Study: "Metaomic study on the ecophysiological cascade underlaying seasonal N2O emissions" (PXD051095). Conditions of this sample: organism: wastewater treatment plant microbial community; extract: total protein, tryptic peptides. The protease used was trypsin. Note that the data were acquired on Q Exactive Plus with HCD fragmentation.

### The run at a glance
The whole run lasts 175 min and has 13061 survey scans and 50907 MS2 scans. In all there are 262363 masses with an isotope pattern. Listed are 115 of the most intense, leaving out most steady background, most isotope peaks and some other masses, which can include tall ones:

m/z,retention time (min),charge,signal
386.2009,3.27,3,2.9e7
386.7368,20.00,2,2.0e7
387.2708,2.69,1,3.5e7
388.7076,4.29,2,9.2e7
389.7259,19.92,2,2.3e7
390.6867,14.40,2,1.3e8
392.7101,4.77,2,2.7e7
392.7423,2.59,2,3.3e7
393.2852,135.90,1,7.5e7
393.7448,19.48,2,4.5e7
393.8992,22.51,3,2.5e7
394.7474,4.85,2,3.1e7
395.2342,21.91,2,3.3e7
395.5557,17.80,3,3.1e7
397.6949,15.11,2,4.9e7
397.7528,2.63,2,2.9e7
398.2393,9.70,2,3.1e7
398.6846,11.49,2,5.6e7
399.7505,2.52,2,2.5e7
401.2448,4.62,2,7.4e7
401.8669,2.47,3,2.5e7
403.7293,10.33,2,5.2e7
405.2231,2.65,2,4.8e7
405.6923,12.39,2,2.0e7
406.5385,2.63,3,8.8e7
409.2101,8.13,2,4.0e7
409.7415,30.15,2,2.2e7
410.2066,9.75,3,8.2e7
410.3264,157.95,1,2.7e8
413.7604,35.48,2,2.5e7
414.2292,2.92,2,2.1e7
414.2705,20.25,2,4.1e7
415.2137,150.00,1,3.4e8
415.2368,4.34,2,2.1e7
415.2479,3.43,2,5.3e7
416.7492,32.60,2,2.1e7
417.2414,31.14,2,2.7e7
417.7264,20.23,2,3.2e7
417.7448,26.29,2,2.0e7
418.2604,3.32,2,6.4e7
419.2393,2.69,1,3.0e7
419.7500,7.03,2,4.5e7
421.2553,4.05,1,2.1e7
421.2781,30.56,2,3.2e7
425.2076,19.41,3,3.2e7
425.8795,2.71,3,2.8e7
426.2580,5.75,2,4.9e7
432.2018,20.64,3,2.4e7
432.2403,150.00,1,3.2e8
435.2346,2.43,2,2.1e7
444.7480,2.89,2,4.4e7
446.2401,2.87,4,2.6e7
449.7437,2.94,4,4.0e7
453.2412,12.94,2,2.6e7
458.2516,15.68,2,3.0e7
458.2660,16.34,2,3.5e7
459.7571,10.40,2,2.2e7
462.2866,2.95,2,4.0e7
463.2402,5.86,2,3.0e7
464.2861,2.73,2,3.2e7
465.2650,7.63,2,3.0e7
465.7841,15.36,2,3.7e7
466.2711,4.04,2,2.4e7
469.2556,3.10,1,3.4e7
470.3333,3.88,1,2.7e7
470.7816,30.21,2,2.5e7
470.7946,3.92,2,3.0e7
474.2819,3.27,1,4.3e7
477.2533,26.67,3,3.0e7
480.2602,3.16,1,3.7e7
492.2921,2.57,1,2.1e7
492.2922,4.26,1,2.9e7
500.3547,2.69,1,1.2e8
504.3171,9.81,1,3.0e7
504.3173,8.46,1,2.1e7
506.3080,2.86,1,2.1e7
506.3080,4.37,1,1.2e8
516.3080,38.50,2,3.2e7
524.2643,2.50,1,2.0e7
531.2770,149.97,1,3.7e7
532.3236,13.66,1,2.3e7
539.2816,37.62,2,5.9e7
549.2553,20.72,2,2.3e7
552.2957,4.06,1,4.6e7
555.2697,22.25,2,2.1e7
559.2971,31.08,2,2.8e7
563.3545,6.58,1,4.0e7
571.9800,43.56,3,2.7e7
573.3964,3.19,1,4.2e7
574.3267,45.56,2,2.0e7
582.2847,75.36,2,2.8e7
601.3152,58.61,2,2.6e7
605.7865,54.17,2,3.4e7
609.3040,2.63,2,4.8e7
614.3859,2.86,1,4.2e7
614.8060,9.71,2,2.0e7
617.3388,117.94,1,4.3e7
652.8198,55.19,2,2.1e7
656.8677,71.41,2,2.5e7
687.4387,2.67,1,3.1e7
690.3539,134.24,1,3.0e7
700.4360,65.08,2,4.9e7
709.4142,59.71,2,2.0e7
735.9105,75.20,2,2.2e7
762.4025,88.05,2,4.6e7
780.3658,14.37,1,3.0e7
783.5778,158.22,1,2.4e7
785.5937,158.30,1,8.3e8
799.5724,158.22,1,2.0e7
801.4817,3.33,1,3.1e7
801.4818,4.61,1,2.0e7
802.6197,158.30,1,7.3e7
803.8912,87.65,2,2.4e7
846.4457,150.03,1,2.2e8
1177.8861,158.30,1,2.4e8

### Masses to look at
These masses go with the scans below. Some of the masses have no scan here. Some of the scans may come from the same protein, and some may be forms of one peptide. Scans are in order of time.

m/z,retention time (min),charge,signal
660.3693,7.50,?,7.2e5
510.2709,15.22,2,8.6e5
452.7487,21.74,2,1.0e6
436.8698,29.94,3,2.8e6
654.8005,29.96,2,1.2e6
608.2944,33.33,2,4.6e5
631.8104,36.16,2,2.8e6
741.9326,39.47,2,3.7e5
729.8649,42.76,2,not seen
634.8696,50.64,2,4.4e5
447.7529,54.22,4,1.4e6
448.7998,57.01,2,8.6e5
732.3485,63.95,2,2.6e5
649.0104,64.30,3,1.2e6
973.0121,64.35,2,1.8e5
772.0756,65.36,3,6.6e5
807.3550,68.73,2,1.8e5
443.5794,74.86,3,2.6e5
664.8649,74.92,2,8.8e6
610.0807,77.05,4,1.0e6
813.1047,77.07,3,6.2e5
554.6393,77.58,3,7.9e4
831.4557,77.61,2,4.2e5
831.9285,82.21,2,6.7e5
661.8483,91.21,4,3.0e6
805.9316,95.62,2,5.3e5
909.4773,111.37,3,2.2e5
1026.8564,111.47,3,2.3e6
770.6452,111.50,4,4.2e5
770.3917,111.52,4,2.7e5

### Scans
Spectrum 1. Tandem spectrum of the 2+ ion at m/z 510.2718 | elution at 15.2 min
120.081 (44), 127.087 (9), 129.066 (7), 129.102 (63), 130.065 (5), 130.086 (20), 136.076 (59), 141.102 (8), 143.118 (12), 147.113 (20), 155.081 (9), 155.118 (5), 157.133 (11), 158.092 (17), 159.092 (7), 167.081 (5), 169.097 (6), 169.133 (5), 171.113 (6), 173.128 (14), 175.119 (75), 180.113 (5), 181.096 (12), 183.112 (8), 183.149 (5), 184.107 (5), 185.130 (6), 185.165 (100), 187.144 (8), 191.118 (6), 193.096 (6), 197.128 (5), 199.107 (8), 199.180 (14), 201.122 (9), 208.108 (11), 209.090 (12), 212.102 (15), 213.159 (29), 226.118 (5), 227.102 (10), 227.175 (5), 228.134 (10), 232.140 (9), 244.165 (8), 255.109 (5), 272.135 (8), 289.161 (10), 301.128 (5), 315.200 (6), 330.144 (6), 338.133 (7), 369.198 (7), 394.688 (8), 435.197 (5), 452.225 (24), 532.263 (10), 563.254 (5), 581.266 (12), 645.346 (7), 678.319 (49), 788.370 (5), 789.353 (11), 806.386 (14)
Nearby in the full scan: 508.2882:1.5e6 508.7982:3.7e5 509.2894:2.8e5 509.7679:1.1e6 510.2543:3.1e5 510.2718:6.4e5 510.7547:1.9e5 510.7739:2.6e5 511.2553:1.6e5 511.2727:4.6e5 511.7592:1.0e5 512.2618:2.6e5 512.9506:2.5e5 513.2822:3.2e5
Peaks accounted for: 175.119 (y1+), 289.161 (y2+), 452.225 (y3+), 581.266 (y4+), 678.319 (y5+), 213.159 (b2+), 158.092 (y1-NH3+), 272.135 (y2-NH3+), 435.197 (y3-NH3+), 563.254 (y4-H2O+), 788.370 (y6-H2O+), 789.353 (y6-NH3+), 394.688 (y6-H2O++), 185.165 (a2+), 199.107 (int(PE-CO)), 209.090 (int(PE-H2O)), 226.118 (int(QP)), 227.102 (int(PE)), 228.134 (int(VQ)), 136.076 (imm Y)
Leading candidate: IVQPEYNR with an M+1 precursor, 99%

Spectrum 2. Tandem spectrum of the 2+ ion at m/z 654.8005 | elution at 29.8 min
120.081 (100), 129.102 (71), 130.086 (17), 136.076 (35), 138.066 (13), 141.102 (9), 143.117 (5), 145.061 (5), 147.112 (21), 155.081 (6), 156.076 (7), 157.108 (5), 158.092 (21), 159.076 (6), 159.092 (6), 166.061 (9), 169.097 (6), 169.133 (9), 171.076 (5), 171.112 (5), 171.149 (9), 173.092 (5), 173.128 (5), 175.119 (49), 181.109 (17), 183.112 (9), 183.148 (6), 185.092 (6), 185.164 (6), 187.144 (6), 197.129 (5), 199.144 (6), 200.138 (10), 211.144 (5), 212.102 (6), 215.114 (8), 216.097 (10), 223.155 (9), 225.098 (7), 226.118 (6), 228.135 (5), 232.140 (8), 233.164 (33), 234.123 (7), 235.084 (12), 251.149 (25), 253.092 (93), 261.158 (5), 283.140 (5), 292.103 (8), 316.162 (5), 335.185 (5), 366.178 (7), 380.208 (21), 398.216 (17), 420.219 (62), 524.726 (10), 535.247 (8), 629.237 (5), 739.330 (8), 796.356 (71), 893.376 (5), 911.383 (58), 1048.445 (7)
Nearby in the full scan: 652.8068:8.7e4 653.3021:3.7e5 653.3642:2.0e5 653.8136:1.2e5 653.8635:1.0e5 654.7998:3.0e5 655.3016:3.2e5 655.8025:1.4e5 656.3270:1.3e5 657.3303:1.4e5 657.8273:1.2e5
Peaks accounted for: 175.119 (y1+), 232.140 (y2+), 420.219 (y4+), 535.247 (y5+), 739.330 (y7+), 796.356 (y8+), 911.383 (y9+), 1048.445 (y10+), 524.726 (y10++), 261.158 (b2+), 398.216 (b3+), 157.108 (y1-H2O+), 158.092 (y1-NH3+), 215.114 (y2-NH3+), 316.162 (y3-NH3+), 893.376 (y9-H2O+), 380.208 (b3-H2O+), 233.164 (a2+), 159.076 (int(TG)), 223.155 (int(LH-CO)), 225.098 (int(HD-CO)), 251.149 (int(LH)), 253.092 (int(HD)), 366.178 (int(LHD)), 120.081 (imm F)
Leading candidate: FLHDGGFDSTGR, 99%

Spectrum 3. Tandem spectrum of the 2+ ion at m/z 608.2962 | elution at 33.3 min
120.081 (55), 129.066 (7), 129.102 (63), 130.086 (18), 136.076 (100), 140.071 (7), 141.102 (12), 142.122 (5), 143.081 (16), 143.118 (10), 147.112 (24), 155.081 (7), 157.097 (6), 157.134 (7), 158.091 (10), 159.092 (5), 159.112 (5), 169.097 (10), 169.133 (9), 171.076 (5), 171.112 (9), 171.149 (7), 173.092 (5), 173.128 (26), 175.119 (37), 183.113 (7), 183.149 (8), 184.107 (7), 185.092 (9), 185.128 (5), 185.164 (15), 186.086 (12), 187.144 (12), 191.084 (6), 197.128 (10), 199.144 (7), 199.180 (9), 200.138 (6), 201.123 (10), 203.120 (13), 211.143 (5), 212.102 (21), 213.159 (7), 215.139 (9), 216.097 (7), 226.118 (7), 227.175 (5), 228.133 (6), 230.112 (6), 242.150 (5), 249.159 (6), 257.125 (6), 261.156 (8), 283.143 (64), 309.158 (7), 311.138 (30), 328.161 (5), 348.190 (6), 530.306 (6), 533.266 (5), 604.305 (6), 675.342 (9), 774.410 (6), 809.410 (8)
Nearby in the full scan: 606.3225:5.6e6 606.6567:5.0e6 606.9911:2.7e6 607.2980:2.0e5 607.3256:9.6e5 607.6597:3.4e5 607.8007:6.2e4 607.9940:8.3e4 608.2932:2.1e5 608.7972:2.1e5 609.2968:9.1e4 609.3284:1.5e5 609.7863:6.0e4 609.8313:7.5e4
Peaks accounted for: 147.112 (y1+), 261.156 (y2+), 348.190 (y3+), 533.266 (y5+), 604.305 (y6+), 675.342 (y7+), 774.410 (y8+), 311.138 (b2+), 129.102 (y1-H2O+), 130.086 (y1-NH3+), 283.143 (a2+), 242.150 (int(VAA)), 257.125 (int(AAN)), 328.161 (int(AANA)), 120.081 (imm F), 136.076 (imm Y)
Leading candidate: YFMVAANASNK, 99%

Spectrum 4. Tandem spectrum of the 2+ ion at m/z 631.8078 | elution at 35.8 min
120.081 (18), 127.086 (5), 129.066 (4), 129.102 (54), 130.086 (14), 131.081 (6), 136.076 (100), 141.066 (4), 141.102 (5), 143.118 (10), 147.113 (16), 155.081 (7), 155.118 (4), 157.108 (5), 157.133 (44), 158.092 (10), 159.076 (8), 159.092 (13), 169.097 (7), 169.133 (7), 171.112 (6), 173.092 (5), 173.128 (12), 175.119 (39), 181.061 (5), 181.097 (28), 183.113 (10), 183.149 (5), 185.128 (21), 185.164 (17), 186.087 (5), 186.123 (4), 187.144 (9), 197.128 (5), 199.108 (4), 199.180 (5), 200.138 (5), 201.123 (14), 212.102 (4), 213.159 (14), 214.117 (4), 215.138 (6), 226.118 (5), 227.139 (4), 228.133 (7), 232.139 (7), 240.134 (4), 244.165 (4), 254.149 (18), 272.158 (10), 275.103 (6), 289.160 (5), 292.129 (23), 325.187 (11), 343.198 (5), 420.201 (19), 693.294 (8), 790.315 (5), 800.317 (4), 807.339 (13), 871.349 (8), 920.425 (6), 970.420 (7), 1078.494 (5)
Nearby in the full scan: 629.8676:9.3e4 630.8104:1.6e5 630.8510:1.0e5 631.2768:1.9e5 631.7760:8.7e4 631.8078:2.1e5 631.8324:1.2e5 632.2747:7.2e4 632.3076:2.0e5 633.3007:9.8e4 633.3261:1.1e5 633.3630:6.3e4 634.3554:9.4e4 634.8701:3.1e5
Peaks accounted for: 175.119 (y1+), 232.139 (y2+), 289.160 (y3+), 420.201 (y4+), 693.294 (y7+), 807.339 (y8+), 920.425 (y9+), 1078.494 (y11+), 185.128 (b2+), 272.158 (b3+), 343.198 (b4+), 157.108 (y1-H2O+), 158.092 (y1-NH3+), 790.315 (y8-NH3+), 254.149 (b3-H2O+), 325.187 (b4-H2O+), 157.133 (a2+), 244.165 (a3+)
Leading candidate: AISALNGTDMGGR, 99%

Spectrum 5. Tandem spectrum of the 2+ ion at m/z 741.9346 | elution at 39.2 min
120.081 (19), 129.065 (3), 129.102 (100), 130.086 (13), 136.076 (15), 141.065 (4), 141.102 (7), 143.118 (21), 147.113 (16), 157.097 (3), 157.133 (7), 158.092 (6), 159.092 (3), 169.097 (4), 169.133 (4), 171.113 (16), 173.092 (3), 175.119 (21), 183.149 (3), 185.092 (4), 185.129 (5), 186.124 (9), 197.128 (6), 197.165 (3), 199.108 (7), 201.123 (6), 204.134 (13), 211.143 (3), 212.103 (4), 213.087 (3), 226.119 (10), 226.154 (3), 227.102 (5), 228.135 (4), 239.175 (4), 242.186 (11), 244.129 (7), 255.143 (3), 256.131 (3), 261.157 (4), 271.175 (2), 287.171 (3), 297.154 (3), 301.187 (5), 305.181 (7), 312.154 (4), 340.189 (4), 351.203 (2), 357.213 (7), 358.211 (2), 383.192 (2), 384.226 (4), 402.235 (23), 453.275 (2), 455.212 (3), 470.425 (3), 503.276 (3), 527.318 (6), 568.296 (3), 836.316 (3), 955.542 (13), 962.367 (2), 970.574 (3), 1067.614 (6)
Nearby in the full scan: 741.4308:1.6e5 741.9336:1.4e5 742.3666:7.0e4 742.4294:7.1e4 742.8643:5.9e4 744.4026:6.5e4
Peaks accounted for: 147.113 (y1+), 204.134 (y2+), 305.181 (y3+), 402.235 (y4+), 503.276 (y5+), 955.542 (y9+), 171.113 (b2+), 527.318 (b5+), 129.102 (y1-H2O+), 130.086 (y1-NH3+), 186.124 (y2-H2O+), 287.171 (y3-H2O+), 384.226 (y4-H2O+), 143.118 (a2+), 256.131 (int(PTG)), 357.213 (int(IKD)), 455.212 (int(DPEL))
Leading candidate: AVIKDPELITPTGK with an M+1 precursor, 99%

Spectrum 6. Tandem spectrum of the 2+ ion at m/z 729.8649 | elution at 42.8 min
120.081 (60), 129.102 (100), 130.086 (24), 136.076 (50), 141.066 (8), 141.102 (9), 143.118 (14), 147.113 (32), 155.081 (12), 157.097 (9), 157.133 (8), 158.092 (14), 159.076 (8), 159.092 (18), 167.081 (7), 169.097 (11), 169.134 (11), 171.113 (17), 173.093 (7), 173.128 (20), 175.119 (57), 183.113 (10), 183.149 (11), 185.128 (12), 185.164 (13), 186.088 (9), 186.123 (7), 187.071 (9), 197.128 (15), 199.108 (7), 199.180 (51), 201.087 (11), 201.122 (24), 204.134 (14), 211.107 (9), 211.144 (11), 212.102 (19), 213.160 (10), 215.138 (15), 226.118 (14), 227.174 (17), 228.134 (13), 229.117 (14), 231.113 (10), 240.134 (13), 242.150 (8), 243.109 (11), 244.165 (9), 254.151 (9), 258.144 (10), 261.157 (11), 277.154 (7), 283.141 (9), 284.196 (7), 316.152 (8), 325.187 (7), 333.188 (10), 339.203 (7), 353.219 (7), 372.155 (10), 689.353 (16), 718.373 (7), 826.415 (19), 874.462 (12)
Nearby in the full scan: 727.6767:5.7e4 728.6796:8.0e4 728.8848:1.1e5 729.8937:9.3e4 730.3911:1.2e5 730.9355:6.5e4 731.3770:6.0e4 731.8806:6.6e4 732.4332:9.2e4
Peaks accounted for: 175.119 (y1+), 333.188 (y3+), 689.353 (y7+), 826.415 (y8+), 316.152 (b3+), 158.092 (y1-NH3+), 120.081 (imm F)
Leading candidate: SDLFAVHGAVESAR, 35%

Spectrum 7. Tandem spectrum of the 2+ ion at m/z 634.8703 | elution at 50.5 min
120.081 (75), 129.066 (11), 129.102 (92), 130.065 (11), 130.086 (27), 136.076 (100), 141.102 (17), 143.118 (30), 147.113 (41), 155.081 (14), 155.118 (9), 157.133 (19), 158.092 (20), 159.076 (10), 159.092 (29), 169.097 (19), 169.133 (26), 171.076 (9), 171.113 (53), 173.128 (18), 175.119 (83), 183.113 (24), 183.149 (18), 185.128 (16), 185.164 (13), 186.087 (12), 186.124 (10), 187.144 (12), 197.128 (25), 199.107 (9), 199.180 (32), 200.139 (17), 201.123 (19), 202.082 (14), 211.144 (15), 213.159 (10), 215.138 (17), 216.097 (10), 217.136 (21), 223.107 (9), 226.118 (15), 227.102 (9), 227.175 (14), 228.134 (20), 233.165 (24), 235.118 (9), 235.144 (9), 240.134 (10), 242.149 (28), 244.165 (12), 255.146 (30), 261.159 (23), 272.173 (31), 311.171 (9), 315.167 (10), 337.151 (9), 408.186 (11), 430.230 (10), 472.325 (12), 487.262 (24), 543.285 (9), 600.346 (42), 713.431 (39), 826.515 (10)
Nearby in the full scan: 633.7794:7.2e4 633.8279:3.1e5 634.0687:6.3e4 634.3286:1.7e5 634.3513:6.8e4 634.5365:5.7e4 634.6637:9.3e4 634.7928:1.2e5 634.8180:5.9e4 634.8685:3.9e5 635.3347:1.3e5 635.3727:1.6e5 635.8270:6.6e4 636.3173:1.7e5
Peaks accounted for: 175.119 (y1+), 272.173 (y2+), 487.262 (y4+), 600.346 (y5+), 713.431 (y6+), 826.515 (y7+), 171.113 (b2+), 242.149 (b3+), 158.092 (y1-NH3+), 255.146 (y2-NH3+), 311.171 (b4-H2O+), 143.118 (a2+), 216.097 (int(GAS)), 315.167 (int(SNL))
Leading candidate: IGASNLLITNPR, 99%

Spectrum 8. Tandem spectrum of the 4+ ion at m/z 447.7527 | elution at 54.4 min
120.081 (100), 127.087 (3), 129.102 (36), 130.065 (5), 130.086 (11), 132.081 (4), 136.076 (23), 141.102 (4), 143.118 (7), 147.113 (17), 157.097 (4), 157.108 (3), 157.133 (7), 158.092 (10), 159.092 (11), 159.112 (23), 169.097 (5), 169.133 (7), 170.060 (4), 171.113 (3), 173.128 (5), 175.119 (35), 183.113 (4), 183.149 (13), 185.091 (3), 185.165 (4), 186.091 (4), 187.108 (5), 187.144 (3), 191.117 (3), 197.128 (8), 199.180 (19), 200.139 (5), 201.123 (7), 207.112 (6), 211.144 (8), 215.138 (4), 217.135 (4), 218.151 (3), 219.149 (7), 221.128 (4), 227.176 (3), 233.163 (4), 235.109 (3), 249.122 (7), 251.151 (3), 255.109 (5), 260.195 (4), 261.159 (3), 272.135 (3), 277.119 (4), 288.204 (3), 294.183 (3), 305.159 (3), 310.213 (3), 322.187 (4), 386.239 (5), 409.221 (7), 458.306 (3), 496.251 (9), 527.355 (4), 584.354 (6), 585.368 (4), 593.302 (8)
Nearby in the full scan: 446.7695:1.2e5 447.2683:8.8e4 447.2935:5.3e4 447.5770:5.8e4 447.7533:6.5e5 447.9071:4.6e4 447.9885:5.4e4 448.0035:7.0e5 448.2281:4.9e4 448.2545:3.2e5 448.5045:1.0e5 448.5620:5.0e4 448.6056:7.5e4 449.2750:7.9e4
Peaks accounted for: 175.119 (y1+), 322.187 (y2+), 409.221 (y3+), 496.251 (y4+), 593.302 (y5+), 227.176 (b2+), 157.108 (y1-H2O+), 158.092 (y1-NH3+), 305.159 (y2-NH3+), 199.180 (a2+), 120.081 (imm F)
Leading candidate: LIDRPLRPSFPSSFR, 90%

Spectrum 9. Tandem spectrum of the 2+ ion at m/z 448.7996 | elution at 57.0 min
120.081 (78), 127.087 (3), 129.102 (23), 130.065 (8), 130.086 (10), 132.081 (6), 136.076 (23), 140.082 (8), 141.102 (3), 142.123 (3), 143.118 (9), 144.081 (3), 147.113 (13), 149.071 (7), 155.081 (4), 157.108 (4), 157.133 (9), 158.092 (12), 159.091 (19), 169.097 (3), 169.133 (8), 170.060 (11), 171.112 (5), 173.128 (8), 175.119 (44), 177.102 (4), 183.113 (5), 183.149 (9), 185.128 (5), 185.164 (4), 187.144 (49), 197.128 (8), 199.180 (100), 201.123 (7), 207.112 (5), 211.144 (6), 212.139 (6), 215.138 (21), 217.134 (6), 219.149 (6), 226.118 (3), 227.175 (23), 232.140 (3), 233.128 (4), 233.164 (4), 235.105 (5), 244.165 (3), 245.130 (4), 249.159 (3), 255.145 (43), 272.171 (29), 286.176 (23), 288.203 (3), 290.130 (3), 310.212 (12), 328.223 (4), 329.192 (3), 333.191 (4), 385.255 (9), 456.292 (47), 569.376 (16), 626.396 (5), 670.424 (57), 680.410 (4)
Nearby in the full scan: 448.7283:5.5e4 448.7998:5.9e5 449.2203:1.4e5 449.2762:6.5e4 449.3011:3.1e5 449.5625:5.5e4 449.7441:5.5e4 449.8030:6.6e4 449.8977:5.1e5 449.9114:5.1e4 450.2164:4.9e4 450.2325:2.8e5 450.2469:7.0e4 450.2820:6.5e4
Peaks accounted for: 175.119 (y1+), 272.171 (y2+), 385.255 (y3+), 456.292 (y4+), 569.376 (y5+), 670.424 (y6+), 227.175 (b2+), 328.223 (b3+), 157.108 (y1-H2O+), 158.092 (y1-NH3+), 255.145 (y2-NH3+), 310.212 (b3-H2O+), 199.180 (a2+), 157.133 (int(IA-CO)), 183.149 (int(IP-CO)), 185.128 (int(IA)), 187.144 (int(IT-CO)), 197.128 (int(IT-H2O)), 211.144 (int(IP)), 215.138 (int(IT)), 286.176 (int(TIA))
Leading candidate: LITIAIPR, 50%; LITLALPR, 50%

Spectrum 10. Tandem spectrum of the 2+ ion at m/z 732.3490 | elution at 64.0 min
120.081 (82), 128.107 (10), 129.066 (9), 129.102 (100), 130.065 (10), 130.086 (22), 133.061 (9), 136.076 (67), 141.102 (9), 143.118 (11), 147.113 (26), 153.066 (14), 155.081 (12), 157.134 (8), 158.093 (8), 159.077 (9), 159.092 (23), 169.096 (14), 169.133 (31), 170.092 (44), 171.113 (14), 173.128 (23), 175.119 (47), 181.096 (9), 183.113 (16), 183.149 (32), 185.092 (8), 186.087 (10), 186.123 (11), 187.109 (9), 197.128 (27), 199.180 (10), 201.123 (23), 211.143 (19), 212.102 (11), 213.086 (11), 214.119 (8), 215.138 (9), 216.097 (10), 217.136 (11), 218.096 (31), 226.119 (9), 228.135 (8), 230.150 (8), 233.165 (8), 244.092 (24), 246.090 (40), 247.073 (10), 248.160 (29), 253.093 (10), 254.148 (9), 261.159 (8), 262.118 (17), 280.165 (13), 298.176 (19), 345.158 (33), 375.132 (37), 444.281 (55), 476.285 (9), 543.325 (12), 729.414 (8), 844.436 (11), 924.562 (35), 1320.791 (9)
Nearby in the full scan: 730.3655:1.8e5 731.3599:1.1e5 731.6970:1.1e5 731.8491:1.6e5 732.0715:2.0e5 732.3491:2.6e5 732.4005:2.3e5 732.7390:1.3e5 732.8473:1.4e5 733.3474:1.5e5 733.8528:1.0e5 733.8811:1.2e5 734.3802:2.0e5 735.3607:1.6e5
Peaks accounted for: 147.113 (y1+), 248.160 (y2+), 444.281 (y4+), 729.414 (y7+), 844.436 (y8+), 247.073 (b2+), 375.132 (b3+), 129.102 (y1-H2O+), 130.086 (y1-NH3+), 230.150 (y2-H2O+)
Leading candidate: MDQMIDGIDPVTK with an M+1 precursor, 99%

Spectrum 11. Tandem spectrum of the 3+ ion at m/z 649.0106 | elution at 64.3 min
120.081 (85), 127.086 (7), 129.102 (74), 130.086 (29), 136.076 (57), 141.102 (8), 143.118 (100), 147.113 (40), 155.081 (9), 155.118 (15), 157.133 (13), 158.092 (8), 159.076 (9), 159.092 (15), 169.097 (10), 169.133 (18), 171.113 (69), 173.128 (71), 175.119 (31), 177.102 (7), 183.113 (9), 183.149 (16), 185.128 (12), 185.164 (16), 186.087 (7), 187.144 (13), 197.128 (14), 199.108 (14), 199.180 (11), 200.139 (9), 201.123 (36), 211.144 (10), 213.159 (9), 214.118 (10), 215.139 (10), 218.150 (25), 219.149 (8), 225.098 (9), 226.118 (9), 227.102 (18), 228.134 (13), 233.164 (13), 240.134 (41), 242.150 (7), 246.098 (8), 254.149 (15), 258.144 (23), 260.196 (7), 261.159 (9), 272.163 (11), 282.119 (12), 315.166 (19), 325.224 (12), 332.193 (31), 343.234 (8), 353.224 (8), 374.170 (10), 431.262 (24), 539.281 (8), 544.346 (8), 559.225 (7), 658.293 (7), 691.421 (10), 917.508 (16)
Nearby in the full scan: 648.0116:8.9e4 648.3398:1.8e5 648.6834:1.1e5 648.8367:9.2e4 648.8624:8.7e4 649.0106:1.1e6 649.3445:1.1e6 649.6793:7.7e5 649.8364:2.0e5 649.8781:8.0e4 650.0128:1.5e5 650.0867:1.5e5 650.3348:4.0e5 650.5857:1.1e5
Peaks accounted for: 147.113 (y1+), 218.150 (y2+), 332.193 (y3+), 431.262 (y4+), 544.346 (y5+), 917.508 (y8+), 171.113 (b2+), 258.144 (b3+), 129.102 (y1-H2O+), 130.086 (y1-NH3+), 200.139 (y2-H2O+), 201.123 (y2-NH3+), 315.166 (y3-NH3+), 240.134 (b3-H2O+), 143.118 (a2+), 158.092 (int(NA-CO)), 159.076 (int(AS)), 185.164 (int(IV-CO)), 186.087 (int(NA)), 199.108 (int(PE-CO)), 213.159 (int(IV)), 214.118 (int(VN)), 225.098 (int(SH)), 227.102 (int(PE)), 233.164 (int(FI-CO)), 261.159 (int(FI)), 282.119 (int(GSH)), 374.170 (int(PEF)), 120.081 (imm F), 136.076 (imm Y)
Leading candidate: VASIVGSHYNPEFIVNAK, 99%

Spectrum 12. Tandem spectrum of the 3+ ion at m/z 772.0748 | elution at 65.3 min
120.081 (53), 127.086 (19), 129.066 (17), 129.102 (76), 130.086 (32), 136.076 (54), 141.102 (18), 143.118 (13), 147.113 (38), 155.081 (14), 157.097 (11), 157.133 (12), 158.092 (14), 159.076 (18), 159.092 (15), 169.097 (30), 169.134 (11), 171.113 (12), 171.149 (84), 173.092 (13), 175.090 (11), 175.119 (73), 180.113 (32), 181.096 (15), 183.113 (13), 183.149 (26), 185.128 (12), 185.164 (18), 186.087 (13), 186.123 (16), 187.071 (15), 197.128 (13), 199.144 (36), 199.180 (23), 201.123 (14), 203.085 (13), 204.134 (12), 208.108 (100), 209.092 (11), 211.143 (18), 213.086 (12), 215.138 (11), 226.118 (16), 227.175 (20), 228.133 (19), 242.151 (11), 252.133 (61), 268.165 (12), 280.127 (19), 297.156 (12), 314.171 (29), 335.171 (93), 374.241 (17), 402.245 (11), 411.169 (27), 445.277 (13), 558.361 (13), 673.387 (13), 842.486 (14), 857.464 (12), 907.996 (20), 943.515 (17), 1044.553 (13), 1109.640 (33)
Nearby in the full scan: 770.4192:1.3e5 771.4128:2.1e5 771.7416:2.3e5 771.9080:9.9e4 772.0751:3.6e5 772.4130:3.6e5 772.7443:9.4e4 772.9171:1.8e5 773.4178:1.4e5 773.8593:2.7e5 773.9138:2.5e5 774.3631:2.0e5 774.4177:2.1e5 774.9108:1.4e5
Peaks accounted for: 175.119 (y1+), 402.245 (y4+), 842.486 (y9+), 1109.640 (y12+), 857.464 (y17++), 907.996 (y18++), 943.515 (y19++), 1044.553 (y21++), 226.118 (b2+), 297.156 (b3+), 158.092 (y1-NH3+), 208.108 (b2-H2O+), 209.092 (b2-NH3+), 280.127 (b3-NH3+), 411.169 (b4-NH3+), 228.133 (int(AVG)), 242.151 (int(AVA)), 268.165 (int(PAV)), 120.081 (imm F)
Leading candidate: QPAMATFEATRPAVAAQAVGVAR with an M+1 precursor, 90%

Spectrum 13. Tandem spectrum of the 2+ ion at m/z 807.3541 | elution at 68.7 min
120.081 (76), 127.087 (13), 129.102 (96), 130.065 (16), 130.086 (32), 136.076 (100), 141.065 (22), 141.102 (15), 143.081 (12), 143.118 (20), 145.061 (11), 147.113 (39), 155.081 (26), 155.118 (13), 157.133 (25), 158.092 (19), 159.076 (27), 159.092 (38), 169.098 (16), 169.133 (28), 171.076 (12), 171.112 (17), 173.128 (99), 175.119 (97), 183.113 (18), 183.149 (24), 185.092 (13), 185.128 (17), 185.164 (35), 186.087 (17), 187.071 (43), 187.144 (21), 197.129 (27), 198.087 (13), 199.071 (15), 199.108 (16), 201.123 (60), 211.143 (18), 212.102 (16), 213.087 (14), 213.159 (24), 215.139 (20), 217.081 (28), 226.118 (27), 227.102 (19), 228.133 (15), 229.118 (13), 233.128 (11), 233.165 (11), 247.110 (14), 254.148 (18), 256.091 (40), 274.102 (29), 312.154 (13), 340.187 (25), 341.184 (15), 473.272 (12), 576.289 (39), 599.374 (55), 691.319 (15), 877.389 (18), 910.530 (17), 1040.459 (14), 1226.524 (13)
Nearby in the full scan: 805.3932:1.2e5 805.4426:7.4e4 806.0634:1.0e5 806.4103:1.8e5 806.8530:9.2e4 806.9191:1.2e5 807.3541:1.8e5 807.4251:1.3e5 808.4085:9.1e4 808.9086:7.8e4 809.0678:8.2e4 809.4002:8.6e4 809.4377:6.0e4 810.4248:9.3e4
Peaks accounted for: 175.119 (y1+), 576.289 (y4+), 691.319 (y5+), 877.389 (y6+), 1040.459 (y7+), 1226.524 (y9+), 187.071 (b2+), 274.102 (b3+), 158.092 (y1-NH3+), 256.091 (b3-H2O+), 159.076 (a2+), 136.076 (imm Y), 159.092 (imm W)
Leading candidate: GESLADYWDYTHR with an M+1 precursor, 99%

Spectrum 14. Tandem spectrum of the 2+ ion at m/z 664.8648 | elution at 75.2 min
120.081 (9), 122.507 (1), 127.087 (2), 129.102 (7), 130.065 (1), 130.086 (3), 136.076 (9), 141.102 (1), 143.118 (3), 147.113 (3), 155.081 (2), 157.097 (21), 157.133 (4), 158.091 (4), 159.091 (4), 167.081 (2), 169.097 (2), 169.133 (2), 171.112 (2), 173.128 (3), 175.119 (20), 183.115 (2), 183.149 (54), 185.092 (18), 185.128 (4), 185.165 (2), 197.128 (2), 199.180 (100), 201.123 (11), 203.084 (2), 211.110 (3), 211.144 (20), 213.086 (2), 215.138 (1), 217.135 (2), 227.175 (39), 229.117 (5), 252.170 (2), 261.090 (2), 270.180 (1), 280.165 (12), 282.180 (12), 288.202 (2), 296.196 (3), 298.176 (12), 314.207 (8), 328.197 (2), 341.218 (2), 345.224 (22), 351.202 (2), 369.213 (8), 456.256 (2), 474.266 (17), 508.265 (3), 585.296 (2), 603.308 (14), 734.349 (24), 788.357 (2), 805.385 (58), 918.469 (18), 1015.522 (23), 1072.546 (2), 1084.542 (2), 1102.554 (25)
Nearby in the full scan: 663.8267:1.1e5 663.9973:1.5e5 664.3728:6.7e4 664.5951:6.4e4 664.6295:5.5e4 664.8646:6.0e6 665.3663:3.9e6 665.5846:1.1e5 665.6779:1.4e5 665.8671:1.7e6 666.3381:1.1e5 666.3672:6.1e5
Peaks accounted for: 175.119 (y1+), 288.202 (y2+), 345.224 (y3+), 474.266 (y4+), 603.308 (y5+), 734.349 (y6+), 805.385 (y7+), 918.469 (y8+), 1015.522 (y9+), 508.265 (y9++), 1102.554 (y10+), 227.175 (b2+), 314.207 (b3+), 158.091 (y1-NH3+), 328.197 (y3-NH3+), 456.256 (y4-H2O+), 585.296 (y5-H2O+), 788.357 (y7-NH3+), 1084.542 (y10-H2O+), 296.196 (b3-H2O+), 199.180 (a2+), 143.118 (int(GL-CO)), 157.097 (int(SP-CO)), 157.133 (int(IA-CO)), 167.081 (int(SP-H2O)), 171.112 (int(GL)), 173.128 (int(IS-CO)), 183.149 (int(PI-CO)), 185.092 (int(SP)), 185.128 (int(IA)), 201.123 (int(IS)), 203.084 (int(AM)), 211.144 (int(PI)), 261.090 (int(ME)), 280.165 (int(ISP-H2O)), 282.180 (int(PIA)), 298.176 (int(ISP)), 369.213 (int(SPIA))
Leading candidate: LISPIAMEEGLR, 99%

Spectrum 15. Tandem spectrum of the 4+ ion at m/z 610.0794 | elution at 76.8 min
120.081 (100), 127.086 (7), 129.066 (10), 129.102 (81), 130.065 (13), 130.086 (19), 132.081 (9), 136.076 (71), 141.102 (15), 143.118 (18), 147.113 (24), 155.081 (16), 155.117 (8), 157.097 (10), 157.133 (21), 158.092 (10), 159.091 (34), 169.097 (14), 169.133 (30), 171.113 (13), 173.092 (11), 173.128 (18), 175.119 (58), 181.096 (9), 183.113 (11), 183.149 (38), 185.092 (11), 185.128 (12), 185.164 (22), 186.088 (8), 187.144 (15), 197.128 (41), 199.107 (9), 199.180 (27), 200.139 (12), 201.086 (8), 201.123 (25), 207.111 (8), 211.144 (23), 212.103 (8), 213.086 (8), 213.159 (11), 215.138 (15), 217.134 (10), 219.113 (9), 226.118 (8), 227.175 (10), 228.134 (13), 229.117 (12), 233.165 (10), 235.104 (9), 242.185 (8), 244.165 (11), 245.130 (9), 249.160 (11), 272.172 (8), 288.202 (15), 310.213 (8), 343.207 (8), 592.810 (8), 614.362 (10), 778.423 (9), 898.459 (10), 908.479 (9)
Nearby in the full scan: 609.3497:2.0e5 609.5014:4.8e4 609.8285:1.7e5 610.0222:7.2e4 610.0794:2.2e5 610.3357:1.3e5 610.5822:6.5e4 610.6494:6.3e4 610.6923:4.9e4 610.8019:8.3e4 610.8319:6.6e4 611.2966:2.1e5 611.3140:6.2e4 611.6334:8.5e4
Peaks accounted for: 175.119 (y1+), 778.423 (y7+), 592.810 (y11++), 229.117 (b2+), 898.459 (b8+), 158.092 (y1-NH3+), 201.123 (a2+), 120.081 (imm F)
Leading candidate: DLRPLSSEVGVVPTAHGTGLFQR with an M+1 precursor, 25%

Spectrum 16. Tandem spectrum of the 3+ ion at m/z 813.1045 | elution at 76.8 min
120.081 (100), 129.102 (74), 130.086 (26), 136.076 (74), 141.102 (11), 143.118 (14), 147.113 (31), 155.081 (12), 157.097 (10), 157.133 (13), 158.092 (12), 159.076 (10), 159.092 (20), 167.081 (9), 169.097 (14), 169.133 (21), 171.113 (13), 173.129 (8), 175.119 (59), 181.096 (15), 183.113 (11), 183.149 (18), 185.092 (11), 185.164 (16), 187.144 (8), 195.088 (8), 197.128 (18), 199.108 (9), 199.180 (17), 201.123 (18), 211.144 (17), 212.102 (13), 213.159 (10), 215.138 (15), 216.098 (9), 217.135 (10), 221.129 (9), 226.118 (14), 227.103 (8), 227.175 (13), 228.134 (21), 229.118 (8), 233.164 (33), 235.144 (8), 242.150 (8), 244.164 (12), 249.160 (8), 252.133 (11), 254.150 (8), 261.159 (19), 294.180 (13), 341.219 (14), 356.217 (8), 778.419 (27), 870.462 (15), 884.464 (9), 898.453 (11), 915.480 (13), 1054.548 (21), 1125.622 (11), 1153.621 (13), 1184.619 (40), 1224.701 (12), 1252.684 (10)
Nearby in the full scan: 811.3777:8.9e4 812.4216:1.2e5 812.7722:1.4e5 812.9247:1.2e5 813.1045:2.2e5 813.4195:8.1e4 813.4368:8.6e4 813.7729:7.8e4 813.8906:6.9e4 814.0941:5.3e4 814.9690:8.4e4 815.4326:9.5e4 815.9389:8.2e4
Peaks accounted for: 175.119 (y1+), 778.419 (y7+), 915.480 (y8+), 1184.619 (y11+), 229.118 (b2+), 898.453 (b8+), 1054.548 (b10+), 1153.621 (b11+), 1252.684 (b12+), 158.092 (y1-NH3+), 201.123 (a2+), 870.462 (a8+), 1125.622 (a11+), 1224.701 (a12+), 216.098 (int(GTG)), 120.081 (imm F)
Leading candidate: DLRPLSSEVGVVPTAHGTGLFQR with an M+1 precursor, 90%

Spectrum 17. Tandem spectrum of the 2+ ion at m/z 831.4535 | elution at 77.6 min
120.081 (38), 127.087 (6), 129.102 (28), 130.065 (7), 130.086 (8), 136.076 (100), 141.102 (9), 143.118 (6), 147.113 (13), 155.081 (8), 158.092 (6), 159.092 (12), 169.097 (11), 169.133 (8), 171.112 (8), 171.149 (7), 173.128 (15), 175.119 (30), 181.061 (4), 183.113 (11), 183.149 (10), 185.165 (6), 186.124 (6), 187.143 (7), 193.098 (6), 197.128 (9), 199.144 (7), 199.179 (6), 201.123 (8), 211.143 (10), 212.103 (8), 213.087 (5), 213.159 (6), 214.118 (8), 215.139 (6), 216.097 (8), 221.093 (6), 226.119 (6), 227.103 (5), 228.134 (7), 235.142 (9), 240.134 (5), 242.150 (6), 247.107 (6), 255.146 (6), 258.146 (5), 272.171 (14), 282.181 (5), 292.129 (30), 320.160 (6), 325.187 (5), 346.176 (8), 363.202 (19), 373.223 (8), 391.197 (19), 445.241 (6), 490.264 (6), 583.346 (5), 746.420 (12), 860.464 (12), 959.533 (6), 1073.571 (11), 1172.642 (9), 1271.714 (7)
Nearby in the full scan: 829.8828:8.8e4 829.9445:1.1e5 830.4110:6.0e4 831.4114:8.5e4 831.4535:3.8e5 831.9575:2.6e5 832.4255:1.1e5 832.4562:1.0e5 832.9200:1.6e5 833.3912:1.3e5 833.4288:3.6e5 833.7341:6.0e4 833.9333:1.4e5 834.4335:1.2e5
Peaks accounted for: 175.119 (y1+), 272.171 (y2+), 373.223 (y3+), 746.420 (y6+), 860.464 (y7+), 959.533 (y8+), 1073.571 (y9+), 1172.642 (y10+), 1271.714 (y11+), 292.129 (b3+), 391.197 (b4+), 490.264 (b5+), 158.092 (y1-NH3+), 255.146 (y2-NH3+), 363.202 (a4+), 320.160 (int(GYV)), 325.187 (int(NPL)), 136.076 (imm Y)
Leading candidate: AGYVVVNVNPLYTPR, 99%

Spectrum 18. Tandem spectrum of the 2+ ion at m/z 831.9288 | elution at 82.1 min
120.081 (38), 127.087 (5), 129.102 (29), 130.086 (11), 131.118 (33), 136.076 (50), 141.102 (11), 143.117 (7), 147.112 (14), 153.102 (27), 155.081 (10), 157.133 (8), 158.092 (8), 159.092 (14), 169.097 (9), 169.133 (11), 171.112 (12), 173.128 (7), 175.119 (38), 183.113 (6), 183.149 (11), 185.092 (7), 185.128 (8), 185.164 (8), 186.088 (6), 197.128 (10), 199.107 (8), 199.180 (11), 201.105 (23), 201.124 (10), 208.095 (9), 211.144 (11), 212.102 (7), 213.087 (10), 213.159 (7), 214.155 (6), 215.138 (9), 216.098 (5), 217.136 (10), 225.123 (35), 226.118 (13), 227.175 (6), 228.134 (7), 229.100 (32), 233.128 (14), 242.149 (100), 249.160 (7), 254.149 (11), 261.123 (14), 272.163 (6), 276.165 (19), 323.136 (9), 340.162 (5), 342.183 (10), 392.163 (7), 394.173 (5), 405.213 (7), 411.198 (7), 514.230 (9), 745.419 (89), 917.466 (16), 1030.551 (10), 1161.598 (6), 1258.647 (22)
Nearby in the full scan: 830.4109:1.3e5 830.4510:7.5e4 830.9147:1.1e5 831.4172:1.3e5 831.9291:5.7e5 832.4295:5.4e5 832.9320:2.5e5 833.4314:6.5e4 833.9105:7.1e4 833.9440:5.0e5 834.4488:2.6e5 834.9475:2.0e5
Peaks accounted for: none
Leading candidate: none found

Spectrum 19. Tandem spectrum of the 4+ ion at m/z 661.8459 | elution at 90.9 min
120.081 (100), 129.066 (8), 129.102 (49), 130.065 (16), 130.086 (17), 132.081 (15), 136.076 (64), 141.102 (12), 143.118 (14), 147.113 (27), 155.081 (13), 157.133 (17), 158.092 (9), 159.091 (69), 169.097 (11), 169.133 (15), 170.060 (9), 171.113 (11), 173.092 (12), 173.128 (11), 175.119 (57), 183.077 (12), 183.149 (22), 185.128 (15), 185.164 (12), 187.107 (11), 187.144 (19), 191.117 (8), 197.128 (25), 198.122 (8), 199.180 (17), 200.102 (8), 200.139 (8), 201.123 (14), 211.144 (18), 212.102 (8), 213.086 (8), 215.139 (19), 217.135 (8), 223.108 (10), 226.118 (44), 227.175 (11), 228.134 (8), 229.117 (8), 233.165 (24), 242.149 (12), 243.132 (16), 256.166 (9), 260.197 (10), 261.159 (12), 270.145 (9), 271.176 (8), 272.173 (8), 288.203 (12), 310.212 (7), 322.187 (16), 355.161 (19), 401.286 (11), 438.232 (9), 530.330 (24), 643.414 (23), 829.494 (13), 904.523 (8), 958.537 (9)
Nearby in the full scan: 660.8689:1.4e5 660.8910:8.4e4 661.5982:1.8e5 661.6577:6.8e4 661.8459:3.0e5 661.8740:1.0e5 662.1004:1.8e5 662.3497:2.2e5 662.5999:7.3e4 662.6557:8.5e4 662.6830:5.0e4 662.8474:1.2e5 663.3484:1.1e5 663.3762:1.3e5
Peaks accounted for: 175.119 (y1+), 288.203 (y2+), 401.286 (y3+), 530.330 (y4+), 643.414 (y5+), 829.494 (y6+), 958.537 (y7+), 211.144 (b2+), 158.092 (y1-NH3+), 271.176 (y2-NH3+), 183.149 (a2+), 355.161 (int(PQE)), 159.091 (imm W)
Leading candidate: IPNTHLVMHGSSSVPQEWLEIIR with an M+1 precursor, 60%; IPN(+0.98)THLVMHGSSSVPQEWLEIIR, 25%; IPNTHLVMHGSSSVPQ(+0.98)EWLEIIR, 5%

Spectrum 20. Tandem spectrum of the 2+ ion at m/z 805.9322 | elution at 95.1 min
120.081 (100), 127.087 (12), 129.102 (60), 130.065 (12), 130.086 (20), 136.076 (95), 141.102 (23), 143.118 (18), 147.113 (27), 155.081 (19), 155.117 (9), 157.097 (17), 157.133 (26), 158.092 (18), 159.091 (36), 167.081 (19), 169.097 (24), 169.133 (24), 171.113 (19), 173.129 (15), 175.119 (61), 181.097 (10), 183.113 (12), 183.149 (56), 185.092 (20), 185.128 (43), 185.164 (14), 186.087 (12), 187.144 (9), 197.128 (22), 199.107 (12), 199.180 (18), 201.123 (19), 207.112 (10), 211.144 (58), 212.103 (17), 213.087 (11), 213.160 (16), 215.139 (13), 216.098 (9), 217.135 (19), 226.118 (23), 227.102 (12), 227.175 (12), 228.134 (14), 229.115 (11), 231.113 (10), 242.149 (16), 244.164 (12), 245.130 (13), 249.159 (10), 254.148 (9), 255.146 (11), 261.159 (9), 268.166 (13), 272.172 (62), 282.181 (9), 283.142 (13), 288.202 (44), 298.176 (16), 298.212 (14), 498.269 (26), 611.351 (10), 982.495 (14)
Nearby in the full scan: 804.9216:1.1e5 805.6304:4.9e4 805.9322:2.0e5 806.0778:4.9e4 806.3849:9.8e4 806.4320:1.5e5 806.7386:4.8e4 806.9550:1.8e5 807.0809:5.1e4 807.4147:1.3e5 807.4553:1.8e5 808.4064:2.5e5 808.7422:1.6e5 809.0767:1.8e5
Peaks accounted for: 175.119 (y1+), 272.172 (y2+), 498.269 (y4+), 611.351 (y5+), 185.128 (b2+), 298.212 (b3+), 158.092 (y1-NH3+), 255.146 (y2-NH3+), 982.495 (b10-H2O+), 157.133 (a2+)
Leading candidate: LAILDSMNAALPEPR, 90%

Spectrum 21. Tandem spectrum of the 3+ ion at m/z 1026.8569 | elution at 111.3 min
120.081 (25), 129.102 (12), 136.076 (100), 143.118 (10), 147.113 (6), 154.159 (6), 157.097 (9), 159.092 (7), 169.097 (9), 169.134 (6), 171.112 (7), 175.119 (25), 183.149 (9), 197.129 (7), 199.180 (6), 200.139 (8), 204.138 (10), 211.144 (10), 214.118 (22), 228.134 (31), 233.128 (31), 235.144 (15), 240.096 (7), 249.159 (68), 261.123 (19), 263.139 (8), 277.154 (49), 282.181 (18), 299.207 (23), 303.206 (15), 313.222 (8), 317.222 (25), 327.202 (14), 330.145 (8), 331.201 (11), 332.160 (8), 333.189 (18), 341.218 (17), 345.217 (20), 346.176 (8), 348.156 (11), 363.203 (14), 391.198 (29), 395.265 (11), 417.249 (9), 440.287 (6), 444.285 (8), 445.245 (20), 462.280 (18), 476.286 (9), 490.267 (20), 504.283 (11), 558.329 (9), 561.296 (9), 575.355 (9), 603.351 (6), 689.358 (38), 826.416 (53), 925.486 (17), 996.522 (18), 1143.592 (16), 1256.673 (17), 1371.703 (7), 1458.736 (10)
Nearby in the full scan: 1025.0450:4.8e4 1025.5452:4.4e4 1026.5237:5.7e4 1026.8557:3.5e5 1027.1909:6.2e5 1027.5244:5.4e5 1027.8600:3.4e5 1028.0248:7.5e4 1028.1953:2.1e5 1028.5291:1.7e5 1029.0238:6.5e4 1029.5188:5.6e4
Peaks accounted for: 175.119 (y1+), 333.189 (y3+), 561.296 (y5+), 689.358 (y7+), 826.416 (y8+), 925.486 (y9+), 996.522 (y10+), 1143.592 (y11+), 1256.673 (y12+), 1371.703 (y13+), 1458.736 (y14+), 277.154 (b2+), 490.267 (b5+), 603.351 (b6+), 249.159 (a2+), 575.355 (a6+), 129.102 (int(VG-CO)), 143.118 (int(GL-CO)), 157.097 (int(VG)), 171.112 (int(GL)), 183.149 (int(LP-CO)), 211.144 (int(LP)), 214.118 (int(VGG)), 228.134 (int(GGL)), 233.128 (int(PY-CO)), 235.144 (int(YV-CO)), 261.123 (int(PY)), 263.139 (int(YV)), 327.202 (int(VGGL)), 330.145 (int(PYS-H2O)), 348.156 (int(PYS)), 120.081 (imm F), 136.076 (imm Y)
Leading candidate: IYVGGLPYSATEQQLSDLFAVHGAVESAR, 99%

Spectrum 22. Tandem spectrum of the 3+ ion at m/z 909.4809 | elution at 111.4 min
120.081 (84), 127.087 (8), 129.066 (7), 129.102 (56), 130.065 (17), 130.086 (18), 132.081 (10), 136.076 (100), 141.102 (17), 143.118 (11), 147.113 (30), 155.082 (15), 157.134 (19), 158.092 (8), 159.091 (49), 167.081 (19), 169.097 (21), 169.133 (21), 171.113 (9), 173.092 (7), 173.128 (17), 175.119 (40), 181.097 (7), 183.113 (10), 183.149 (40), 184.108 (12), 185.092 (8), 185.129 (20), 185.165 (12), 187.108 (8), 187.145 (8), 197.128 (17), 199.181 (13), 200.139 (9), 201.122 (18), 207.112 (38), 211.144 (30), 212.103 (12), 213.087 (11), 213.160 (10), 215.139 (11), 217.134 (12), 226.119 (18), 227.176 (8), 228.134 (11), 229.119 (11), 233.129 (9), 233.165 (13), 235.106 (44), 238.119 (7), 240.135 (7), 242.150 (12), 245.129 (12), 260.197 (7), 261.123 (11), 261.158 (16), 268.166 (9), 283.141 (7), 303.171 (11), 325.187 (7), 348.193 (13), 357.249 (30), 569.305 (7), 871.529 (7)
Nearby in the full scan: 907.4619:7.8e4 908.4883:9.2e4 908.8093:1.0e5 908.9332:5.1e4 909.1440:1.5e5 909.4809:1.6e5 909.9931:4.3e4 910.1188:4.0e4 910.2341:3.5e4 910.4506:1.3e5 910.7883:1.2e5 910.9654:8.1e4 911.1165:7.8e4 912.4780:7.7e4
Peaks accounted for: 147.113 (y1+), 260.197 (y2+), 357.249 (y3+), 871.529 (y8+), 235.106 (b2+), 348.193 (b3+), 129.102 (y1-H2O+), 130.086 (y1-NH3+), 207.112 (a2+), 242.150 (int(IAG)), 569.305 (int(PPQFV)), 120.081 (imm F), 136.076 (imm Y), 159.091 (imm W)
Leading candidate: YAIAGTYWPPQFVIMDGDTLKPLK with an M+2 precursor, 55%

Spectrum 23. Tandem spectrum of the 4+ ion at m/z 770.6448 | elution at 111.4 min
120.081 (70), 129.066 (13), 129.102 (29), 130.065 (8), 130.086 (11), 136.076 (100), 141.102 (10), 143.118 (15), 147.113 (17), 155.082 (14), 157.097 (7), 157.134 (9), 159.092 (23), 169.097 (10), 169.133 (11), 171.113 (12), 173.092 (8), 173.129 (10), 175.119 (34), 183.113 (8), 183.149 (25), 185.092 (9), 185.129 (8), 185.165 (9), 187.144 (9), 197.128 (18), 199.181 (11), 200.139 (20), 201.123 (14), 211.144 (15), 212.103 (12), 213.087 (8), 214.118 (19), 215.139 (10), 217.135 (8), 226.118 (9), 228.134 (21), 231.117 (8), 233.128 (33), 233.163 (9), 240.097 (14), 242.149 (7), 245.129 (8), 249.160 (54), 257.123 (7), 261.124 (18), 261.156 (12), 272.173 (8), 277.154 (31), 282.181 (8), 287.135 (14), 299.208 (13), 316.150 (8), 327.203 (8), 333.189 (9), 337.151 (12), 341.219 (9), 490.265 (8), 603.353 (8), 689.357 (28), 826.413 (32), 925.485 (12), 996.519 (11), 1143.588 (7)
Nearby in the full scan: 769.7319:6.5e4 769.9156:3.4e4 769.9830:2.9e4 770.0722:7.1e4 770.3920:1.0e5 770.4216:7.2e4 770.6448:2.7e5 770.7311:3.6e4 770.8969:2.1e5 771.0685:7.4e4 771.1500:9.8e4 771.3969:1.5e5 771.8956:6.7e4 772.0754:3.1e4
Peaks accounted for: 175.119 (y1+), 333.189 (y3+), 689.357 (y7+), 826.413 (y8+), 925.485 (y9+), 996.519 (y10+), 1143.588 (y11+), 277.154 (b2+), 490.265 (b5+), 603.353 (b6+), 249.160 (a2+), 214.118 (int(VGG)), 228.134 (int(GGL)), 316.150 (int(LSD)), 327.203 (int(VGGL)), 120.081 (imm F), 136.076 (imm Y)
Leading candidate: IYVGGLPYSATEQQLSDLFAVHGAVESAR with an M+1 precursor, 90%

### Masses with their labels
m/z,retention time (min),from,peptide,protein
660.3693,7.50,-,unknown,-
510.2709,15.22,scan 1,IVQPEYNR with an M+1 precursor,Nitrite reductase (A0A6A7RUB4)
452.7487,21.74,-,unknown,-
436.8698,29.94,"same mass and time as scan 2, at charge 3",FLHDGGFDSTGR,Nitrite reductase (A0A6A7RUB4)
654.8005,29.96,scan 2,FLHDGGFDSTGR,Nitrite reductase (A0A6A7RUB4)
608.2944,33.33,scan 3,YFMVAANASNK,Nitrite reductase (A0A6A7RUB4)
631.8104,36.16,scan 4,AISALNGTDMGGR,Putative RNA-binding protein RbpA (D8PIC8)
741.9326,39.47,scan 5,AVIKDPELITPTGK with an M+1 precursor,Nitrite reductase (A0A6A7RUB4)
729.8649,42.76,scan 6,SDLFAVHGAVESAR (only a guess),"Putative RNA-binding protein RbpA (D8PIC8), if the peptide is right"
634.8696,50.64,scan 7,IGASNLLITNPR,Long-chain-fatty-acid--CoA ligase (A0A5S4F304)
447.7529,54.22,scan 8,LIDRPLRPSFPSSFR,pnpA
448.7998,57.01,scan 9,LITIAIPR (I or L uncertain),a variant or close relative of rplE
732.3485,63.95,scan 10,MDQMIDGIDPVTK with an M+1 precursor,pnpA
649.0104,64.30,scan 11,VASIVGSHYNPEFIVNAK,Nitrite reductase (A0A6A7RUB4)
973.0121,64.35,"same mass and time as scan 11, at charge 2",VASIVGSHYNPEFIVNAK,Nitrite reductase (A0A6A7RUB4)
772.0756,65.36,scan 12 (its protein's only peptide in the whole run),QPAMATFEATRPAVAAQAVGVAR with an M+1 precursor,Putative Acyl-CoA dehydrogenase (R4YYF5) (rests on one peptide)
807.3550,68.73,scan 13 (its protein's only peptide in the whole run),GESLADYWDYTHR with an M+1 precursor,ahcY (rests on one peptide)
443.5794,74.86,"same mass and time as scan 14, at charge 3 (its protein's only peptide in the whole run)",LISPIAMEEGLR,tuf1 (rests on one peptide)
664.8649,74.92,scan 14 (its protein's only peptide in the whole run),LISPIAMEEGLR,tuf1 (rests on one peptide)
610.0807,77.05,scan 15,DLRPLSSEVGVVPTAHGTGLFQR with an M+1 precursor (only a guess),"pnpA, if the peptide is right"
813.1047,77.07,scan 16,DLRPLSSEVGVVPTAHGTGLFQR with an M+1 precursor,pnpA
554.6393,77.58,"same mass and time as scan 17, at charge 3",AGYVVVNVNPLYTPR,Long-chain-fatty-acid--CoA ligase (A0A5S4F304)
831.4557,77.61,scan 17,AGYVVVNVNPLYTPR,Long-chain-fatty-acid--CoA ligase (A0A5S4F304)
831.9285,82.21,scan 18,unknown,-
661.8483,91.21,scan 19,IPNTHLVMHGSSSVPQEWLEIIR with an M+1 precursor (uncertain),"Fructose-1,6-bisphosphate aldolase (A0A0F7KH00)"
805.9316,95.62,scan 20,LAILDSMNAALPEPR,pnpA
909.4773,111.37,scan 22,YAIAGTYWPPQFVIMDGDTLKPLK with an M+2 precursor (uncertain),"Nitrite reductase (A0A6A7RUB4), if the peptide is right"
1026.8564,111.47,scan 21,IYVGGLPYSATEQQLSDLFAVHGAVESAR,Putative RNA-binding protein RbpA (D8PIC8)
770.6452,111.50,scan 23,IYVGGLPYSATEQQLSDLFAVHGAVESAR with an M+1 precursor,Putative RNA-binding protein RbpA (D8PIC8)
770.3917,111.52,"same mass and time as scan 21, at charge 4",IYVGGLPYSATEQQLSDLFAVHGAVESAR,Putative RNA-binding protein RbpA (D8PIC8)

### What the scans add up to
- Scans 1, 2, 3, 5 and 11: 5 peptides of Nitrite reductase (CRU78_11955, A0A6A7RUB4, Candidatus Accumulibacter). These scans cover residues 98-115, 141-163, 298-305 and 336-349 of its 360 residues. Scan 22 may belong here too.
- Scans 4, 21 and 23: 2 peptides of Putative RNA-binding protein RbpA (NIDE3327, D8PIC8, Nitrospira defluvii). These scans cover residues 5-33 and 60-72 of its 108 residues. Scan 6 may belong here too.
- Scans 7 and 17: 2 peptides of Long-chain-fatty-acid--CoA ligase (ACCUM_1982, A0A5S4F304, Candidatus Accumulibacter). These scans cover residues 97-111 and 275-286 of its 558 residues.
- Scans 8, 10, 16 and 20: 4 peptides of Polyribonucleotide nucleotidyltransferase (pnpA, R4YZK4, Candidatus Neomicrothrix). These scans cover residues 106-120, 363-385, 401-413 and 571-585 of its 854 residues. Scan 15 may belong here too.